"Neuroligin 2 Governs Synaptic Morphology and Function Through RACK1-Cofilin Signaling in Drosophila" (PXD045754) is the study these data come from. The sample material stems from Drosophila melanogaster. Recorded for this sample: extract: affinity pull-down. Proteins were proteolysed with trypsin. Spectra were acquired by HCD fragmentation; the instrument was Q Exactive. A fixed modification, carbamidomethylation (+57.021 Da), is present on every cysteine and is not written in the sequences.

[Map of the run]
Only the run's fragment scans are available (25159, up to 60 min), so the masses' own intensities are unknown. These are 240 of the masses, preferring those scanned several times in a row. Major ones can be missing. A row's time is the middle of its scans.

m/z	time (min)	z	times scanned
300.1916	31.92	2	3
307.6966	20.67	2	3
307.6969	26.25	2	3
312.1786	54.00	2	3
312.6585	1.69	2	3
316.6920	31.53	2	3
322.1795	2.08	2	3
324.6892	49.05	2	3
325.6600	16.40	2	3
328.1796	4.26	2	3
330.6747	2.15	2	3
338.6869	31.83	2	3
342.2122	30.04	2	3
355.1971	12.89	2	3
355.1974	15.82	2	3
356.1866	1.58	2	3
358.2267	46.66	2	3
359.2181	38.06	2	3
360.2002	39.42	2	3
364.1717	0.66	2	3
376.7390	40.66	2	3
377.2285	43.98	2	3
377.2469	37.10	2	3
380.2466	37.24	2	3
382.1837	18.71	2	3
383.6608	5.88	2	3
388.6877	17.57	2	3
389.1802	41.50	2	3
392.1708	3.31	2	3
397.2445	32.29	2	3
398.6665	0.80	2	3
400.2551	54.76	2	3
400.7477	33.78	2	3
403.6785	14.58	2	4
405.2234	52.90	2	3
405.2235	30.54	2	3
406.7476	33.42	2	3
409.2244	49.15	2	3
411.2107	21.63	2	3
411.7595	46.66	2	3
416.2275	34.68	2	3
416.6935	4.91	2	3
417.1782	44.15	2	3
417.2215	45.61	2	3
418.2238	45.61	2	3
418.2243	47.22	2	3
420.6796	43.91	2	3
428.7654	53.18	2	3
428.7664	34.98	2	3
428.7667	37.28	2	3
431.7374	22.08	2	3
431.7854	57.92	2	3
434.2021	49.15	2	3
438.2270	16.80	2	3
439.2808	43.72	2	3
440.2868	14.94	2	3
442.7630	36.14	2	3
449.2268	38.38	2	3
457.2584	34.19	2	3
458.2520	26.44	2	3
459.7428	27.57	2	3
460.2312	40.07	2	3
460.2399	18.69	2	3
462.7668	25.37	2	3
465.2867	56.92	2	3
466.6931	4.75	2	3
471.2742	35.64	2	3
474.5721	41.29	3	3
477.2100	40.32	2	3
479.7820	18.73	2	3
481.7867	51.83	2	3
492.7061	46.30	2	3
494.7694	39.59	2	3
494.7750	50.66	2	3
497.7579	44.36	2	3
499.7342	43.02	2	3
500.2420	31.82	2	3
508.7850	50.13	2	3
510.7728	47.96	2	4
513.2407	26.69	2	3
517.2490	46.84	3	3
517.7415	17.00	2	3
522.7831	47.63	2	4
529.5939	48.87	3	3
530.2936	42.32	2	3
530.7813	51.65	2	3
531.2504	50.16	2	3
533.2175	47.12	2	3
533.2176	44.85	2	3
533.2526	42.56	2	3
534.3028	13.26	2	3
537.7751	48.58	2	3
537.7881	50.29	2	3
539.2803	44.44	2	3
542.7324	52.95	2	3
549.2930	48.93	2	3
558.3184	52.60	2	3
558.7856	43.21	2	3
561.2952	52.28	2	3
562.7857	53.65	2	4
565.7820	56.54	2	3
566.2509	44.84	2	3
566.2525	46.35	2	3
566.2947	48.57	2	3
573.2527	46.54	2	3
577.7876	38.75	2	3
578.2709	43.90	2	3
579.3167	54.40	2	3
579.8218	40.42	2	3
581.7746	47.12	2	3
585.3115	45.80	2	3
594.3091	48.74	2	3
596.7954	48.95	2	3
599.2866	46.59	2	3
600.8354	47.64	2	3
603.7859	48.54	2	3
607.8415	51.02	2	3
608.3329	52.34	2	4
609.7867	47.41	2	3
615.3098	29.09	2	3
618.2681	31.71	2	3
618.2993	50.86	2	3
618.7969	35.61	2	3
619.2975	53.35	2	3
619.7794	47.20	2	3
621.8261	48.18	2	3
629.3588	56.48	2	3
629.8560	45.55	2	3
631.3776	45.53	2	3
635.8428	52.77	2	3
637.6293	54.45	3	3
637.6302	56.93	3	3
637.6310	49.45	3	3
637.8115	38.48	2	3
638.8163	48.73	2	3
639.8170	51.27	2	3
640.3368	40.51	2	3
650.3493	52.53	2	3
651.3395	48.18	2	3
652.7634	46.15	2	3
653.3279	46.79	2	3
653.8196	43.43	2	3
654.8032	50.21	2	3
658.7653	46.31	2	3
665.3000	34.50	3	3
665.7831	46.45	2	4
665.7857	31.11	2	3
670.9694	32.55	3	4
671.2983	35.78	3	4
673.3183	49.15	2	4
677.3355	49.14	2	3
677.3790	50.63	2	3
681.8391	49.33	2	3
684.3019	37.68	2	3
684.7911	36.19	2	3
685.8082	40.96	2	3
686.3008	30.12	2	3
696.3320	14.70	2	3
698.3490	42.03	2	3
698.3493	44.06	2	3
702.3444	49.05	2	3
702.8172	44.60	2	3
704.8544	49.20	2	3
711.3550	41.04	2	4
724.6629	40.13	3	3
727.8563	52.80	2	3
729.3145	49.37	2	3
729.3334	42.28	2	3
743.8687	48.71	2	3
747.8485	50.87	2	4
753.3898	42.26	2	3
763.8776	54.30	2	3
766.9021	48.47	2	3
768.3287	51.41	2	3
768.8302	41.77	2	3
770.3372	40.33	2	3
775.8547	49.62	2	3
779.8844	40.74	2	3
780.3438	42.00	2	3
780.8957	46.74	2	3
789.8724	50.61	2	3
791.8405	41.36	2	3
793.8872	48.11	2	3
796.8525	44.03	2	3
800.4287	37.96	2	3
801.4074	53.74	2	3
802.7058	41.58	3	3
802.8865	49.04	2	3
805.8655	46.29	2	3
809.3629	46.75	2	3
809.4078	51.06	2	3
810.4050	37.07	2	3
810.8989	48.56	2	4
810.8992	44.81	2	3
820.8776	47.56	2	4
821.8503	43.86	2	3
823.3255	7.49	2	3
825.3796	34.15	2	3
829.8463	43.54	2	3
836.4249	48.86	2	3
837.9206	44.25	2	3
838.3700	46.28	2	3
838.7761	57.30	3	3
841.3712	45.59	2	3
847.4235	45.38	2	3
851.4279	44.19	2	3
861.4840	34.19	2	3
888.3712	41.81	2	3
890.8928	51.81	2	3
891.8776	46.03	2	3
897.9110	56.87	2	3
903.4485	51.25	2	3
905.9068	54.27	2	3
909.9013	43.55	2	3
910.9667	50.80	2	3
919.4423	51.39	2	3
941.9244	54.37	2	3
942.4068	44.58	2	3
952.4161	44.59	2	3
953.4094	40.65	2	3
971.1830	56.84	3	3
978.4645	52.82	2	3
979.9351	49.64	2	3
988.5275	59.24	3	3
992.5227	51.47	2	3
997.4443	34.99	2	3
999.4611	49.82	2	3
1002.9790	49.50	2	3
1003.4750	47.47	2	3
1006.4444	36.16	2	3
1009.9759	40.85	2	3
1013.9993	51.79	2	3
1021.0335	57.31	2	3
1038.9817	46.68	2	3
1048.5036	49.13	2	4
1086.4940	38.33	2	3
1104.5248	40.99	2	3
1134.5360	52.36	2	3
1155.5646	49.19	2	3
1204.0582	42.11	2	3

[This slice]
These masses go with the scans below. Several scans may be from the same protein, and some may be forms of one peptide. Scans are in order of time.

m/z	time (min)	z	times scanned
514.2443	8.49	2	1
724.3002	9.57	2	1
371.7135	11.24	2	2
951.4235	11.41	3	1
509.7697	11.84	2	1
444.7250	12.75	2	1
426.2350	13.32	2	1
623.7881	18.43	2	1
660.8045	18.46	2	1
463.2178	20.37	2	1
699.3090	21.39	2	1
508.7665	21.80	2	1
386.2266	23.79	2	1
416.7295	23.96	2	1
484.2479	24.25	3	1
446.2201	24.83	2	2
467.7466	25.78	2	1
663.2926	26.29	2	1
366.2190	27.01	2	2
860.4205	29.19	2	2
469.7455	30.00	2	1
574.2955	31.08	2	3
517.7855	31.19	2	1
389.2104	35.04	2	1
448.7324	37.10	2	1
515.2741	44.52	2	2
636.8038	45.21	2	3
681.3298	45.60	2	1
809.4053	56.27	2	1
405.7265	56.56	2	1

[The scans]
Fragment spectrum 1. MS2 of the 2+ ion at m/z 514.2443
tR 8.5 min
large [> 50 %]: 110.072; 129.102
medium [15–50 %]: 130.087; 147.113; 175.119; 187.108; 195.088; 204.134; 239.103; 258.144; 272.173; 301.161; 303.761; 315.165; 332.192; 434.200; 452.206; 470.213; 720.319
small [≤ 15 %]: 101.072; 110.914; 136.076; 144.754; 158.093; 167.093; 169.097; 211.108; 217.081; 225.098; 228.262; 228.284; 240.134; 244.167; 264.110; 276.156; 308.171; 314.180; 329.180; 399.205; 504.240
Interpretation: IGHSEGDQGK [near certain]
Matched peaks:
y1 147.113
y2 204.134
y3 332.192
y5 504.240
y7 720.319
b3 308.171
y1-H2O 129.102
y1-NH3 130.087
y2-NH3 187.108
y3-H2O 314.180
y3-NH3 315.165
imm. Q 101.072
imm. H 110.072

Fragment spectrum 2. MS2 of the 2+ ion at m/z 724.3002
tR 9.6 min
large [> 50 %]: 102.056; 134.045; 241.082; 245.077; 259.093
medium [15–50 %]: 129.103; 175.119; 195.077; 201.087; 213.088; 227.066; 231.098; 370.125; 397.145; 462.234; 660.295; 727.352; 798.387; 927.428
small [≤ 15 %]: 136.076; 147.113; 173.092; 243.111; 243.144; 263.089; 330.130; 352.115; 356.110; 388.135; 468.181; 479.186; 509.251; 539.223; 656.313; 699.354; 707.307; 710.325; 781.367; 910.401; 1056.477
Interpretation: KNQGGGGGAAEEEED [near certain]
Matched peaks:
y1 134.045
y2 263.089
b2 243.144
b8 656.313
b9 727.352
b10 798.387
b11 927.428
b12 1056.477
y2-H2O 245.077
b9-NH3 710.325
b10-NH3 781.367
b11-NH3 910.401
a9 699.354
int QGG 243.111
int AEE 330.130
int EEE-H2O 370.125
int EEE 388.135
imm. E 102.056

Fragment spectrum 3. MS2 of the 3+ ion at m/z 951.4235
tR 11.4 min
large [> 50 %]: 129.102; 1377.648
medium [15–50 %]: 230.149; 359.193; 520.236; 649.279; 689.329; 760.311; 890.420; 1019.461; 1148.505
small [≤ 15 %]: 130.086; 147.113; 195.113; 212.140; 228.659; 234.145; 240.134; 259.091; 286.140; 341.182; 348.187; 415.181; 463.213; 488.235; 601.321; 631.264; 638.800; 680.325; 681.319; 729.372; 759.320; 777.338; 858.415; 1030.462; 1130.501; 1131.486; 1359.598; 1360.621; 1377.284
Interpretation: unidentified

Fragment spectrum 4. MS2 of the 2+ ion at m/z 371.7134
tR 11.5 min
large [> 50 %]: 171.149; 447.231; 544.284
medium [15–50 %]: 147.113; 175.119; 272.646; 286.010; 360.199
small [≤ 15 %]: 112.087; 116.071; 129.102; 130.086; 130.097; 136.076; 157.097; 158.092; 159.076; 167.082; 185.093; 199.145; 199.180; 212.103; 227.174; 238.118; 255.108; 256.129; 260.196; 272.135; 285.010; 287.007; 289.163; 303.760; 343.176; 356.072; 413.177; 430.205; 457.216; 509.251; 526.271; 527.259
Interpretation: VVPSANR [near certain]
Matched peaks:
y1 175.119
y2 289.163
y3 360.199
y4 447.231
y5 544.284
y5++ 272.646
b2 199.145
y1-NH3 158.092
y2-NH3 272.135
y3-NH3 343.176
y4-NH3 430.205
y5-H2O 526.271
y5-NH3 527.259
a2 171.149
int PS-CO 157.097
int SA 159.076
int PS-H2O 167.082
int PS 185.093
int PSA-H2O 238.118
int PSA 256.129
imm. R-NH3 112.087

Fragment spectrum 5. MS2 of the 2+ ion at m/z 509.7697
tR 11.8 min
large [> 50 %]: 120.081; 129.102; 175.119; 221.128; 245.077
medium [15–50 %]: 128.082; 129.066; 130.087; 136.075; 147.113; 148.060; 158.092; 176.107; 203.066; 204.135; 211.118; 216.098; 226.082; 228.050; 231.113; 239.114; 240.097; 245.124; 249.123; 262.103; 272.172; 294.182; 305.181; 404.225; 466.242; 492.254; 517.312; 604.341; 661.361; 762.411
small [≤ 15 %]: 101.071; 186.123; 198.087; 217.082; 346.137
Interpretation: QQTGSIQTR [near certain]
Matched peaks:
y1 175.119
y3 404.225
y4 517.312
y5 604.341
y6 661.361
y7 762.411
y1-NH3 158.092
b2-H2O 239.114
b2-NH3 240.097
a1 101.071

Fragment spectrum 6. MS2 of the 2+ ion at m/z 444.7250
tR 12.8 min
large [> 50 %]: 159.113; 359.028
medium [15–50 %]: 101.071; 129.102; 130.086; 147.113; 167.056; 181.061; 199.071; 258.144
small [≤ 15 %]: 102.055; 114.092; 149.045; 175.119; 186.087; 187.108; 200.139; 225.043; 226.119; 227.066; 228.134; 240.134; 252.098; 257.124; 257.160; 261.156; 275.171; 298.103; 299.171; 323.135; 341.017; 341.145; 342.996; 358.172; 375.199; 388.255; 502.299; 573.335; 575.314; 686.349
Interpretation: EDAANLQK [near certain]
Matched peaks:
y1 147.113
y2 275.171
y3 388.255
y4 502.299
y5 573.335
y1-H2O 129.102
y1-NH3 130.086
y2-H2O 257.160
y2-NH3 258.144
b2-H2O 227.066
b3-H2O 298.103
a1 102.055
int AAN 257.124
int ANL 299.171
imm. Q 101.071

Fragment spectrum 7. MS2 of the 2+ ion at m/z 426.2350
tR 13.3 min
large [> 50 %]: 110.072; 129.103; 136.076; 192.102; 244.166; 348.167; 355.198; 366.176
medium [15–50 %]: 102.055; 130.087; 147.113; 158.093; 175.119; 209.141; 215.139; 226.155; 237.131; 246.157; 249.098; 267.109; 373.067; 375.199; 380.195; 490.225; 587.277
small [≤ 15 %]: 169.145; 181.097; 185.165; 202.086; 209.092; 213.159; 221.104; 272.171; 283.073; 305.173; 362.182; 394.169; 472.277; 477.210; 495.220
Interpretation: IEHVEPK [very likely]
Matched peaks:
y1 147.113
y2 244.166
y4 472.277
y5++ 305.173
b3 380.195
y1-H2O 129.103
y1-NH3 130.087
y2-H2O 226.155
y3-H2O 355.198
b3-H2O 362.182
a2 215.139
int EHV-H2O 348.167
int EHV 366.176
int EHVE 495.220
imm. E 102.055
imm. H 110.072

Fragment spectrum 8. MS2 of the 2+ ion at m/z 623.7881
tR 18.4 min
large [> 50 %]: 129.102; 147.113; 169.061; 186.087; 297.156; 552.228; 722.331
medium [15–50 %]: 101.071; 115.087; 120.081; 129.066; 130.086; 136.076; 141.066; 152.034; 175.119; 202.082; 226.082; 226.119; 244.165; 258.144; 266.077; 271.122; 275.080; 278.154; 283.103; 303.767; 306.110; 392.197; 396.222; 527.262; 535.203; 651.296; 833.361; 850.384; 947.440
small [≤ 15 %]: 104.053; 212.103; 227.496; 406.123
Interpretation: GQNPQAVCNMK [near certain]
Matched peaks:
y1 147.113
y2 278.154
y3 392.197
y4 552.228
y5 651.296
y6 722.331
y7 850.384
y8 947.440
b2 186.087
y1-H2O 129.102
y1-NH3 130.086
y4-NH3 535.203
y7-NH3 833.361
b2-NH3 169.061
b3-NH3 283.103
int NP 212.103
int PQ 226.119
int CN 275.080
int PQA 297.156
int PQAV 396.222
int CNM 406.123
imm. Q 101.071
imm. M 104.053

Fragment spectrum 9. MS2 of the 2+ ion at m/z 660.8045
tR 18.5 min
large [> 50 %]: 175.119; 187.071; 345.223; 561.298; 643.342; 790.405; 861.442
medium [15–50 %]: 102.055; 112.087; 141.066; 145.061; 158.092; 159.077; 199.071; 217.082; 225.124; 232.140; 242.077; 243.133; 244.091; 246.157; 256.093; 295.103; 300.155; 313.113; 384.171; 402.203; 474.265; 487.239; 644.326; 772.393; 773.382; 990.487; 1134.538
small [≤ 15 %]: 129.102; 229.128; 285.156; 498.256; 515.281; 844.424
Interpretation: ADGSEAQTSELGR [near certain]
Matched peaks:
y1 175.119
y2 232.140
y3 345.223
y4 474.265
y5 561.298
y7 790.405
y8 861.442
y9 990.487
y11 1134.538
b2 187.071
b3 244.091
y1-NH3 158.092
y7-H2O 772.393
y7-NH3 773.382
b4-H2O 313.113
a2 159.077
int GS 145.061
int SE-H2O 199.071
int SE 217.082
int EL-H2O 225.124
int EL 243.133
int ELG 300.155
imm. E 102.055
imm. R-NH3 112.087

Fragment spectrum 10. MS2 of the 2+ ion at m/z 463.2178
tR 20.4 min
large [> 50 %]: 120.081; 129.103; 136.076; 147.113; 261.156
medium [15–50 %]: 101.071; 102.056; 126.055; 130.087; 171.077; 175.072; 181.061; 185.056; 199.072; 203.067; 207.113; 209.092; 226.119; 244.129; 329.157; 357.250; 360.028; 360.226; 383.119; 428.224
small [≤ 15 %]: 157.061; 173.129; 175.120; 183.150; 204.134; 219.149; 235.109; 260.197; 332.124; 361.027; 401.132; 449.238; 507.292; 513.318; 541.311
Interpretation: ESDSFVNK [near certain]
Matched peaks:
y1 147.113
y2 261.156
y3 360.226
y4 507.292
y1-H2O 129.103
y1-NH3 130.087
y2-NH3 244.129
b2-H2O 199.072
b4-H2O 401.132
a1 102.056
imm. F 120.081
Another precursor seems to contribute: GRDVIAQAQSGTGK (3+, m/z 463.25): y2 204.134, b3 329.157, b4 428.224, y5 449.238, b5 541.311

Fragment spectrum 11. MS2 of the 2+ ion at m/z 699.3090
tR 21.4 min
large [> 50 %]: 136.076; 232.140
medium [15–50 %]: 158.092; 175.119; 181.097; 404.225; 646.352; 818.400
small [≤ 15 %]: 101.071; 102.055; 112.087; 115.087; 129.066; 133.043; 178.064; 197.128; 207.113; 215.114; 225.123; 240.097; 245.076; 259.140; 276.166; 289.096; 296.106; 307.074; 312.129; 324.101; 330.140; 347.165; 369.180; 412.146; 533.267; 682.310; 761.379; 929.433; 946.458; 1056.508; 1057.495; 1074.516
Interpretation: YCQQGDIEGATR [near certain]
Matched peaks:
y1 175.119
y2 276.166
y4 404.225
y5 533.267
y6 646.352
y7 761.379
y8 818.400
y9 946.458
y10 1074.516
b2 324.101
y1-NH3 158.092
y2-NH3 259.140
y9-NH3 929.433
y10-H2O 1056.508
y10-NH3 1057.495
a2 296.106
int GA 129.066
int CQ 289.096
imm. Q 101.071
imm. E 102.055
imm. R-NH3 112.087
imm. C(cam) 133.043
imm. Y 136.076

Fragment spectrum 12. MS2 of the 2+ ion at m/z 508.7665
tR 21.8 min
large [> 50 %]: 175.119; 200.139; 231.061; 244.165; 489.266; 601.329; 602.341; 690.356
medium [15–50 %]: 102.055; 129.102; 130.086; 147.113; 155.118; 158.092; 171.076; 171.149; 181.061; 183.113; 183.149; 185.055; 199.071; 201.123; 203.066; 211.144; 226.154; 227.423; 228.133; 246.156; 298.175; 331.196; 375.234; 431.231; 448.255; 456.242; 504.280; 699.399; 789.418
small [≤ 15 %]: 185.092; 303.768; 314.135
Interpretation: ESTPLSASPK [near certain]
Matched peaks:
y1 147.113
y2 244.165
y3 331.196
y5 489.266
y7 699.399
y1-H2O 129.102
y1-NH3 130.086
y2-H2O 226.154
b2-H2O 199.071
a1 102.055
int PLS 298.175
int PLSAS 456.242

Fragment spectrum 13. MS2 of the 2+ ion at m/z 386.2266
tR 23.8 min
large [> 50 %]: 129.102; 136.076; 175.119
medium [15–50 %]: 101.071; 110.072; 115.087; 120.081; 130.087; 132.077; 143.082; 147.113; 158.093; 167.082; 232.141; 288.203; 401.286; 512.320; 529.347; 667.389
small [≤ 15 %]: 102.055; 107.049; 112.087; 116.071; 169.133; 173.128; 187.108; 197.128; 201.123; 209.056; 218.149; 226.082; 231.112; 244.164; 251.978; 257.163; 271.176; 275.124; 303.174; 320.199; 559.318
Interpretation: NQLLAGR [toss-up]; NQAIGLR [long shot]
Matched peaks (top candidate):
y1 175.119
y2 232.141
y3 303.174
y5 529.347
y1-NH3 158.093
y5-NH3 512.320
b2-NH3 226.082
imm. Q 101.071
imm. R-NH3 112.087

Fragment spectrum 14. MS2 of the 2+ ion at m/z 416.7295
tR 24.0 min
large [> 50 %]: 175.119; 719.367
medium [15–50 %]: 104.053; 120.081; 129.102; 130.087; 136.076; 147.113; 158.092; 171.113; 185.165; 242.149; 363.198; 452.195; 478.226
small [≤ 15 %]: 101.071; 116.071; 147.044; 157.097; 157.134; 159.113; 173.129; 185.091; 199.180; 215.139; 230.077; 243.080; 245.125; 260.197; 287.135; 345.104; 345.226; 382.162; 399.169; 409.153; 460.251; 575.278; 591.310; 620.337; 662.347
Interpretation: IGALDTSR [near certain]
Matched peaks:
y1 175.119
y3 363.198
y4 478.226
y5 591.310
y6 662.347
y7 719.367
b2 171.113
b3 242.149
y1-NH3 158.092
y2-NH3 245.125

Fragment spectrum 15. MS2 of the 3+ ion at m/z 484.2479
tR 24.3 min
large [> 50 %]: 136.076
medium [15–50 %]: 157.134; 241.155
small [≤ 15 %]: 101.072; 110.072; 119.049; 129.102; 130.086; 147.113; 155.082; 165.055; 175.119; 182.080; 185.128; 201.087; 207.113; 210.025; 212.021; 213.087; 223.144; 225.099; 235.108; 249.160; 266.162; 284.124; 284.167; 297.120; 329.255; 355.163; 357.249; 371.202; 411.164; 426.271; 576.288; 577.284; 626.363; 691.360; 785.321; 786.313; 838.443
Interpretation: AIQANDPDAAISHK [very likely]
Matched peaks:
y1 147.113
y2 284.167
y3 371.202
y6 626.363
y8 838.443
b2 185.128
y1-H2O 129.102
y1-NH3 130.086
y2-H2O 266.162
a2 157.134
int PDA 284.124
int PDAA 355.163
imm. Q 101.072
imm. H 110.072

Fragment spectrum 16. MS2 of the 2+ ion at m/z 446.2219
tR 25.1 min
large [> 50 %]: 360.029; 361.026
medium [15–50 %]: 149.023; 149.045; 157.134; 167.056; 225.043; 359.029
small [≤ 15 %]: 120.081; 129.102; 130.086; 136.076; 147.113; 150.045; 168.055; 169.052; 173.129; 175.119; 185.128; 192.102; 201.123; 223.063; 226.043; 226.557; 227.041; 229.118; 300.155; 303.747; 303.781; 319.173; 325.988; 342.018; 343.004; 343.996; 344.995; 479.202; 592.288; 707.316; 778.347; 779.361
Interpretation: LADLCSGR [near certain]
Matched peaks:
y1 175.119
y3 319.173
y4 479.202
y5 592.288
y6 707.316
y7 778.347
b2 185.128
b3 300.155
a2 157.134

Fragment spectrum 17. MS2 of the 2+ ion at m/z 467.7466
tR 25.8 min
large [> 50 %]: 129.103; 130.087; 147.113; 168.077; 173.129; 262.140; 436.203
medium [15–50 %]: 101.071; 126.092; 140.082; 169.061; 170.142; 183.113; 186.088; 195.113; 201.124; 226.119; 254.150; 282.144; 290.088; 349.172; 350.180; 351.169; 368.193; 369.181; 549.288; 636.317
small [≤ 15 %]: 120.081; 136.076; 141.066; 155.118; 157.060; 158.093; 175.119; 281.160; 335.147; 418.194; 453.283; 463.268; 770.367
Interpretation: QGLSISSDK [near certain]
Matched peaks:
y1 147.113
y2 262.140
y3 349.172
y4 436.203
y5 549.288
y6 636.317
b2 186.088
y1-H2O 129.103
y1-NH3 130.087
y4-H2O 418.194
b2-H2O 168.077
b2-NH3 169.061
b3-H2O 281.160
b3-NH3 282.144
b4-H2O 368.193
b4-NH3 369.181
b8-H2O 770.367
a1 101.071
a2 158.093
int LS-CO 173.129
int LS-H2O 183.113
int LS 201.124

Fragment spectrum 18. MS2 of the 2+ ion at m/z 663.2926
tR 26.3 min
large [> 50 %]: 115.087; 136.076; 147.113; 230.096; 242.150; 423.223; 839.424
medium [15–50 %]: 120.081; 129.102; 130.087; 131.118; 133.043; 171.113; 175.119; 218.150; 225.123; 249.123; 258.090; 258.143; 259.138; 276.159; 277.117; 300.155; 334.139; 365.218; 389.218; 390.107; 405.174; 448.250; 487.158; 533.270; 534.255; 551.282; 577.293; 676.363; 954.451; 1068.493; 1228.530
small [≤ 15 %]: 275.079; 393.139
Interpretation: PCNDYVETATR [near certain]
Matched peaks:
y1 175.119
y4 448.250
y5 577.293
y6 676.363
y7 839.424
y8 954.451
y9 1068.493
y10 1228.530
b2 258.090
b4 487.158
y2-NH3 259.138
a2 230.096
int CND 390.107
int NDY 393.139
imm. C(cam) 133.043
imm. Y 136.076

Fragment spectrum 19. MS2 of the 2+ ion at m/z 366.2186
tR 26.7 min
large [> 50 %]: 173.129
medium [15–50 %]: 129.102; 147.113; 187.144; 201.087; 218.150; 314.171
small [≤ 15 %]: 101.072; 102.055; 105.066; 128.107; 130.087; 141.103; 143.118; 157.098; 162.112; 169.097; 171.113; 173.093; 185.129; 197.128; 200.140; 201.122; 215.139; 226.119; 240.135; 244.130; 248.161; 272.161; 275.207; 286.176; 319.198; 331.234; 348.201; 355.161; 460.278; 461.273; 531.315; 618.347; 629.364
Interpretation: SIAEIAK [likely]
Matched peaks:
y1 147.113
y2 218.150
y3 331.234
y4 460.278
y5 531.315
b2 201.122
b3 272.161
y1-H2O 129.102
y1-NH3 130.087
y2-H2O 200.140
a2 173.129
int AE-CO 173.093
int IA 185.129
int AE 201.087
int IAE 314.171
imm. E 102.055

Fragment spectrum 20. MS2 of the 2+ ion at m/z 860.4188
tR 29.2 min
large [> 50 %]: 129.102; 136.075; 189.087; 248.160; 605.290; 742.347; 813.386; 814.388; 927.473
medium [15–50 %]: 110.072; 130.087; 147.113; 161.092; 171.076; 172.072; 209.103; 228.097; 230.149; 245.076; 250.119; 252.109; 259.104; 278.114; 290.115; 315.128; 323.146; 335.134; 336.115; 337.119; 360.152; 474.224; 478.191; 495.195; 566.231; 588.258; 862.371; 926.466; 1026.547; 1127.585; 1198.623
Interpretation: TSGNYATVIAHNQDTK [near certain]
Matched peaks:
y1 147.113
y2 248.160
y5 605.290
y6 742.347
y7 813.386
y8 926.466
b2 189.087
b4 360.152
y1-H2O 129.102
y1-NH3 130.087
y2-H2O 230.149
y4-NH3 474.224
y5-NH3 588.258
b2-H2O 171.076
b3-H2O 228.097
a2 161.092
int GN 172.072
int AH 209.103
int NY-CO 250.119
int HN 252.109
int SGN 259.104
int NY 278.114
int AHN 323.146
int GNY 335.134
int HNQD 495.195
imm. H 110.072
imm. Y 136.075

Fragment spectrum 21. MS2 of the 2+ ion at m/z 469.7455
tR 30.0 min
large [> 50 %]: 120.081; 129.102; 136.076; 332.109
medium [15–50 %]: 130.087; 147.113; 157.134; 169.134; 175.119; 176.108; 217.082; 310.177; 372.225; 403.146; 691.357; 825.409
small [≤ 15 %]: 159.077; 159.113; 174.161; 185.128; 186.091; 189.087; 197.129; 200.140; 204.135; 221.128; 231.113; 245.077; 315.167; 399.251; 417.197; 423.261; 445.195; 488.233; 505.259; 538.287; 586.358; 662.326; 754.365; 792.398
Interpretation: IASEDLYK [near certain]
Matched peaks:
y1 147.113
y2 310.177
y3 423.261
y4 538.287
y6 754.365
y7 825.409
b2 185.128
y1-H2O 129.102
y1-NH3 130.087
a2 157.134
int SED 332.109
int ASED 403.146
int SEDL 445.195
imm. Y 136.076

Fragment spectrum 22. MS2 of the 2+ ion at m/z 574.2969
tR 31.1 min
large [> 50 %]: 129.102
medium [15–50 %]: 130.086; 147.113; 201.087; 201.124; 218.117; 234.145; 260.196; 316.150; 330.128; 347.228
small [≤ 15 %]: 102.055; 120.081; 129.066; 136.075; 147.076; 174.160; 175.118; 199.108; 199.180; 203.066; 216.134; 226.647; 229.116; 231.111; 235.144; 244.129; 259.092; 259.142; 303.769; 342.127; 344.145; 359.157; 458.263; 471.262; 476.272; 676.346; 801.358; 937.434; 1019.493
Interpretation: KDDIAEEISK [near certain]
Matched peaks:
y1 147.113
y2 234.145
y3 347.228
y4 476.272
y6 676.346
y9 1019.493
b2 244.129
b3 359.157
b7 801.358
y1-H2O 129.102
y1-NH3 130.086
y4-H2O 458.263
b3-NH3 342.127
a2 216.134
int AEE 330.128
int DDI 344.145
imm. E 102.055

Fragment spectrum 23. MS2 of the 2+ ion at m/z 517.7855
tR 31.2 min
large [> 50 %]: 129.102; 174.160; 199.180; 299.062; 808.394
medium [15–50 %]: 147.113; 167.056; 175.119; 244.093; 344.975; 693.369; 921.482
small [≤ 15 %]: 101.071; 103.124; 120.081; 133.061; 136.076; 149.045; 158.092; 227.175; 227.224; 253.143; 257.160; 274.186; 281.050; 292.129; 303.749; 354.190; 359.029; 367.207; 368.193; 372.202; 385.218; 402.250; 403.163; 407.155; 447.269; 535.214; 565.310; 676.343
Interpretation: IIDQYQVR [near certain]
Matched peaks:
y1 175.119
y2 274.186
y3 402.250
y4 565.310
y5 693.369
y6 808.394
y7 921.482
b2 227.175
y1-NH3 158.092
y2-NH3 257.160
y3-NH3 385.218
y5-NH3 676.343
a2 199.180
int DQ 244.093
int QY 292.129
int DQY 407.155
int DQYQ 535.214
imm. Q 101.071
imm. Y 136.076

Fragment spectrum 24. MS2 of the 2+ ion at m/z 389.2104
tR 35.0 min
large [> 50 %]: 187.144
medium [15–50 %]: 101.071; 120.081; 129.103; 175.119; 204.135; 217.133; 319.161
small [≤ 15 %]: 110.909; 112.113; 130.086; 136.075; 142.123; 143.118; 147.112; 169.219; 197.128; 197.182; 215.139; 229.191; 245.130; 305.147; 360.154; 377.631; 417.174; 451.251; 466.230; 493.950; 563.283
Interpretation: TLPFDGK [near certain]
Matched peaks:
y1 147.112
y2 204.135
y3 319.161
y4 466.230
y5 563.283
b2 215.139
y1-H2O 129.103
y1-NH3 130.086
b2-H2O 197.128
a2 187.144
int PF-CO 217.133
int PF 245.130
int PFD 360.154
imm. F 120.081

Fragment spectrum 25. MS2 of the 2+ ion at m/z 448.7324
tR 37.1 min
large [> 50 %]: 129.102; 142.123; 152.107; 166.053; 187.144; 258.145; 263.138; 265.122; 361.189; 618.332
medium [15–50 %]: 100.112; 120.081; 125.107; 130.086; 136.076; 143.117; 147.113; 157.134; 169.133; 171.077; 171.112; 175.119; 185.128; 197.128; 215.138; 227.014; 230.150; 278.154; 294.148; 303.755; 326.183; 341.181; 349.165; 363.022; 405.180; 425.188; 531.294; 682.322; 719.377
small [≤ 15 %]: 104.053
Interpretation: LTSGLMM[Oxidation]K [toss-up]; LTSGLM[Oxidation]MK [long shot]
Matched peaks (top candidate):
y1 147.113
y2 294.148
y3 425.188
y6 682.322
b2 215.138
y1-H2O 129.102
y1-NH3 130.086
y2-CH4SO 230.150
y3-CH4SO 361.189
y5-CH4SO 531.294
y7-CH4SO 719.377
b2-H2O 197.128
b4-H2O 341.181
a2 187.144
int SGL 258.145
imm. M 104.053

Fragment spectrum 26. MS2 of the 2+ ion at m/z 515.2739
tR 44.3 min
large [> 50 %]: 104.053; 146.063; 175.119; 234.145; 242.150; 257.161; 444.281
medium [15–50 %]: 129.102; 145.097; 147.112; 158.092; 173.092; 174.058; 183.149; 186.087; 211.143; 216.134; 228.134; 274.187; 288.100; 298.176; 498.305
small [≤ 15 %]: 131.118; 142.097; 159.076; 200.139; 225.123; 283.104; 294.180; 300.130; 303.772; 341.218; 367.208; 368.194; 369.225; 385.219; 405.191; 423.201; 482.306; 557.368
Interpretation: [Acetyl]-MNANLPISK [near certain]
Matched peaks:
y1 147.112
y2 234.145
y4 444.281
y5 557.368
b1 174.058
b2 288.100
y1-H2O 129.102
y2-H2O 216.134
a1 146.063
int PIS 298.176
int NAN 300.130
imm. M 104.053

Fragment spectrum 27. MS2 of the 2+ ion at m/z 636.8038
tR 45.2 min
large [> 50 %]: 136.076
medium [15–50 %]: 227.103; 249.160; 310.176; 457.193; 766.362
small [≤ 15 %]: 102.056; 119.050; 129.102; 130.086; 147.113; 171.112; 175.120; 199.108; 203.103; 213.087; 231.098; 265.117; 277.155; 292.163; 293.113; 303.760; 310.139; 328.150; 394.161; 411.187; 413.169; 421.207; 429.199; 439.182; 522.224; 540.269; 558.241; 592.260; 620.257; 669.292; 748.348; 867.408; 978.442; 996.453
Interpretation: IYETPETEYK [near certain]
Matched peaks:
y1 147.113
y2 310.176
y4 540.269
y6 766.362
y7 867.408
y8 996.453
b2 277.155
y1-H2O 129.102
y1-NH3 130.086
y2-H2O 292.163
y3-H2O 421.207
y6-H2O 748.348
y8-H2O 978.442
a2 249.160
int TP-CO 171.112
int TP 199.108
int ET-CO 203.103
int ET-H2O 213.087
int PE 227.103
int ET 231.098
int YE-CO 265.117
int YE 293.113
int ETP-H2O 310.139
int ETP 328.150
int YET 394.161
int TPET 429.199
int ETPE 457.193
int PETEY 620.257
imm. E 102.056
imm. Y 136.076

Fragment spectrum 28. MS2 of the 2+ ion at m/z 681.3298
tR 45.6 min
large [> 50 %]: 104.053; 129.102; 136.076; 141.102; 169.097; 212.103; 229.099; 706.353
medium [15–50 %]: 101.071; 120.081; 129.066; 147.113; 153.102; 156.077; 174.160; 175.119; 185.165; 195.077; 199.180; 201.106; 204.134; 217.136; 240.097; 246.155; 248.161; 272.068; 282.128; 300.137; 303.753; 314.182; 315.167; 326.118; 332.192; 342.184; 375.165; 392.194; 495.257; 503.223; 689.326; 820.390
Interpretation: APMIENPNYQGK [near certain]
Matched peaks:
y1 147.113
y2 204.134
y3 332.192
y4 495.257
y6 706.353
y7 820.390
b2 169.097
b3 300.137
y1-H2O 129.102
y3-H2O 314.182
y3-NH3 315.167
y6-NH3 689.326
b3-H2O 282.128
a2 141.102
int PM-CO 201.106
int NP 212.103
int PM 229.099
int PMI 342.184
int PNY 375.165
int PNYQ 503.223
imm. Q 101.071
imm. M 104.053
imm. Y 136.076

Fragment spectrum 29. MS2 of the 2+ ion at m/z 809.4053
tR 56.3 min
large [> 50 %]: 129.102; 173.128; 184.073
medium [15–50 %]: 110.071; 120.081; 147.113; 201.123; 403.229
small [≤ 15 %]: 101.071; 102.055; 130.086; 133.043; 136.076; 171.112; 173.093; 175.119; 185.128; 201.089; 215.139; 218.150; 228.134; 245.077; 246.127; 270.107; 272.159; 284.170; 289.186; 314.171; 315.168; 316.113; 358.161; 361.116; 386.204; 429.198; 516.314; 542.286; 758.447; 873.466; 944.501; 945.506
Interpretation: TVAECLADELINAAK [very likely]
Matched peaks:
y1 147.113
y2 218.150
y3 289.186
y4 403.229
y5 516.314
y8 873.466
y9 944.501
b2 201.123
b3 272.159
y1-H2O 129.102
y1-NH3 130.086
y4-NH3 386.204
a2 173.128
int ADE 316.113
int DEL 358.161
int AEC 361.116
int LADE 429.198
imm. E 102.055
imm. C(cam) 133.043

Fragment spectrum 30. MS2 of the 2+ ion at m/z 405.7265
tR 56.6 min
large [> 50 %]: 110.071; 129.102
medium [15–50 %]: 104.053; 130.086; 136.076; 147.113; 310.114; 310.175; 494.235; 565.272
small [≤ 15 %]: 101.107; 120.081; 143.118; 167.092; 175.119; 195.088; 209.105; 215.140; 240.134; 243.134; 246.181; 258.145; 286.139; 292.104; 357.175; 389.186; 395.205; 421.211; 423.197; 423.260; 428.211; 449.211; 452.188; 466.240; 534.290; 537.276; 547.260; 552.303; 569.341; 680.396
Interpretation: HGDLAAVK [near certain]
Matched peaks:
y1 147.113
y2 246.181
b2 195.088
b3 310.114
b4 423.197
b5 494.235
b6 565.272
y1-H2O 129.102
y1-NH3 130.086
b3-H2O 292.104
b6-H2O 547.260
a2 167.092
a4 395.205
a5 466.240
a6 537.276
int GDL 286.139
int GDLA 357.175
imm. K 101.107
imm. H 110.071

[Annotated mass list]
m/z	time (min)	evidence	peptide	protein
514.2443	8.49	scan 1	IGHSEGDQGK	hlk
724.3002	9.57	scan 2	KNQGGGGGAAEEEED	RpS9
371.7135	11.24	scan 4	VVPSANR	RpL8
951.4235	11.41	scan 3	not assigned	-
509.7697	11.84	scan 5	QQTGSIQTR	Non3
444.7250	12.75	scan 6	EDAANLQK	bsf
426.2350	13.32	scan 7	IEHVEPK	Acyl-CoA synthetase short-chain family member 3, mitochondrial (Q9VC92)
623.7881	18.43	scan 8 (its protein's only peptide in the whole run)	GQNPQAVCNMK	AlaRS-m (rests on one peptide)
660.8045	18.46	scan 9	ADGSEAQTSELGR	Acyl-CoA synthetase short-chain family member 3, mitochondrial (Q9VC92)
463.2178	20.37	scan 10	ESDSFVNK	Cnx99A
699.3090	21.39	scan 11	YCQQGDIEGATR	bsf
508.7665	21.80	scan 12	ESTPLSASPK	Cnx99A
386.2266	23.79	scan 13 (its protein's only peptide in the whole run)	NQLLAGR (uncertain)	Gr98d, if the peptide is right (rests on one peptide)
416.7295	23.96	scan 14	IGALDTSR	bsf
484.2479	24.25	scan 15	AIQANDPDAAISHK	bsf
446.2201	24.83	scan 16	LADLCSGR	hlk
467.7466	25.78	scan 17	QGLSISSDK	bsf
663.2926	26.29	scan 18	PCNDYVETATR	RpS3
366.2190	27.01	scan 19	SIAEIAK (uncertain)	-
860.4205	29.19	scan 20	TSGNYATVIAHNQDTK	RpL8
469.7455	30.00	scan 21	IASEDLYK	Non3
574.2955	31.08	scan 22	KDDIAEEISK	Cnx99A
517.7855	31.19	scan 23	IIDQYQVR	Acyl-CoA synthetase short-chain family member 3, mitochondrial (Q9VC92)
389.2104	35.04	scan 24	TLPFDGK	l(2)gl
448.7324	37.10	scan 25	LTSGLMM[Oxidation]K (site uncertain)	RpS5b
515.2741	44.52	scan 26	[Acetyl]-MNANLPISK	RpS3
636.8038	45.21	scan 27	IYETPETEYK	RpS3
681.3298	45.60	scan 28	APMIENPNYQGK	Cnx99A
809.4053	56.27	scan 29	TVAECLADELINAAK	RpS5b
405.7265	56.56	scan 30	HGDLAAVK	bsf

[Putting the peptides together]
- Scans 1 and 16: 2 peptides of Hulk, isoform M (hlk, A0A0B4K7H1). These scans cover residues 994-1001 and 1071-1080 of its 1193 residues.
- Scans 4 and 20: 2 peptides of Large ribosomal subunit protein uL2 (RpL8, Q9V3G1). These scans cover residues 129-144 and 157-163 of its 256 residues.
- Scans 5 and 21: 2 peptides of Ribosome production factor 2 homolog (Non3, Q9VEB3). These scans cover residues 230-237 and 271-279 of its 320 residues.
- Scans 6, 11, 14, 15, 17 and 30: 6 peptides of Leucine-rich PPR motif-containing protein, mitochondrial (bsf, Q9VJ86). These scans cover residues 185-196, 258-265, 603-611, 872-879, 1078-1091 and 1100-1107 of its 1412 residues.
- Scans 7, 9 and 23: 3 peptides of Acyl-CoA synthetase short-chain family member 3, mitochondrial (Dmel\CG6432, Q9VC92). These scans cover residues 177-183, 353-360 and 461-473 of its 674 residues.
- Scans 10, 12, 22 and 28: 4 peptides of SD17909p (Cnx99A, Q86P47). These scans cover residues 167-176, 464-475, 544-551 and 628-637 of its 677 residues.
- Scans 18, 26 and 27: 3 peptides of Small ribosomal subunit protein uS3 (RpS3, Q06559). These scans cover residues 1-9, 165-175 and 220-229 of its 246 residues.
- Scans 25 and 29: 2 peptides of Small ribosomal subunit protein uS7B (RpS5b, Q9VFE4). These scans cover residues 98-105 and 194-208 of its 230 residues.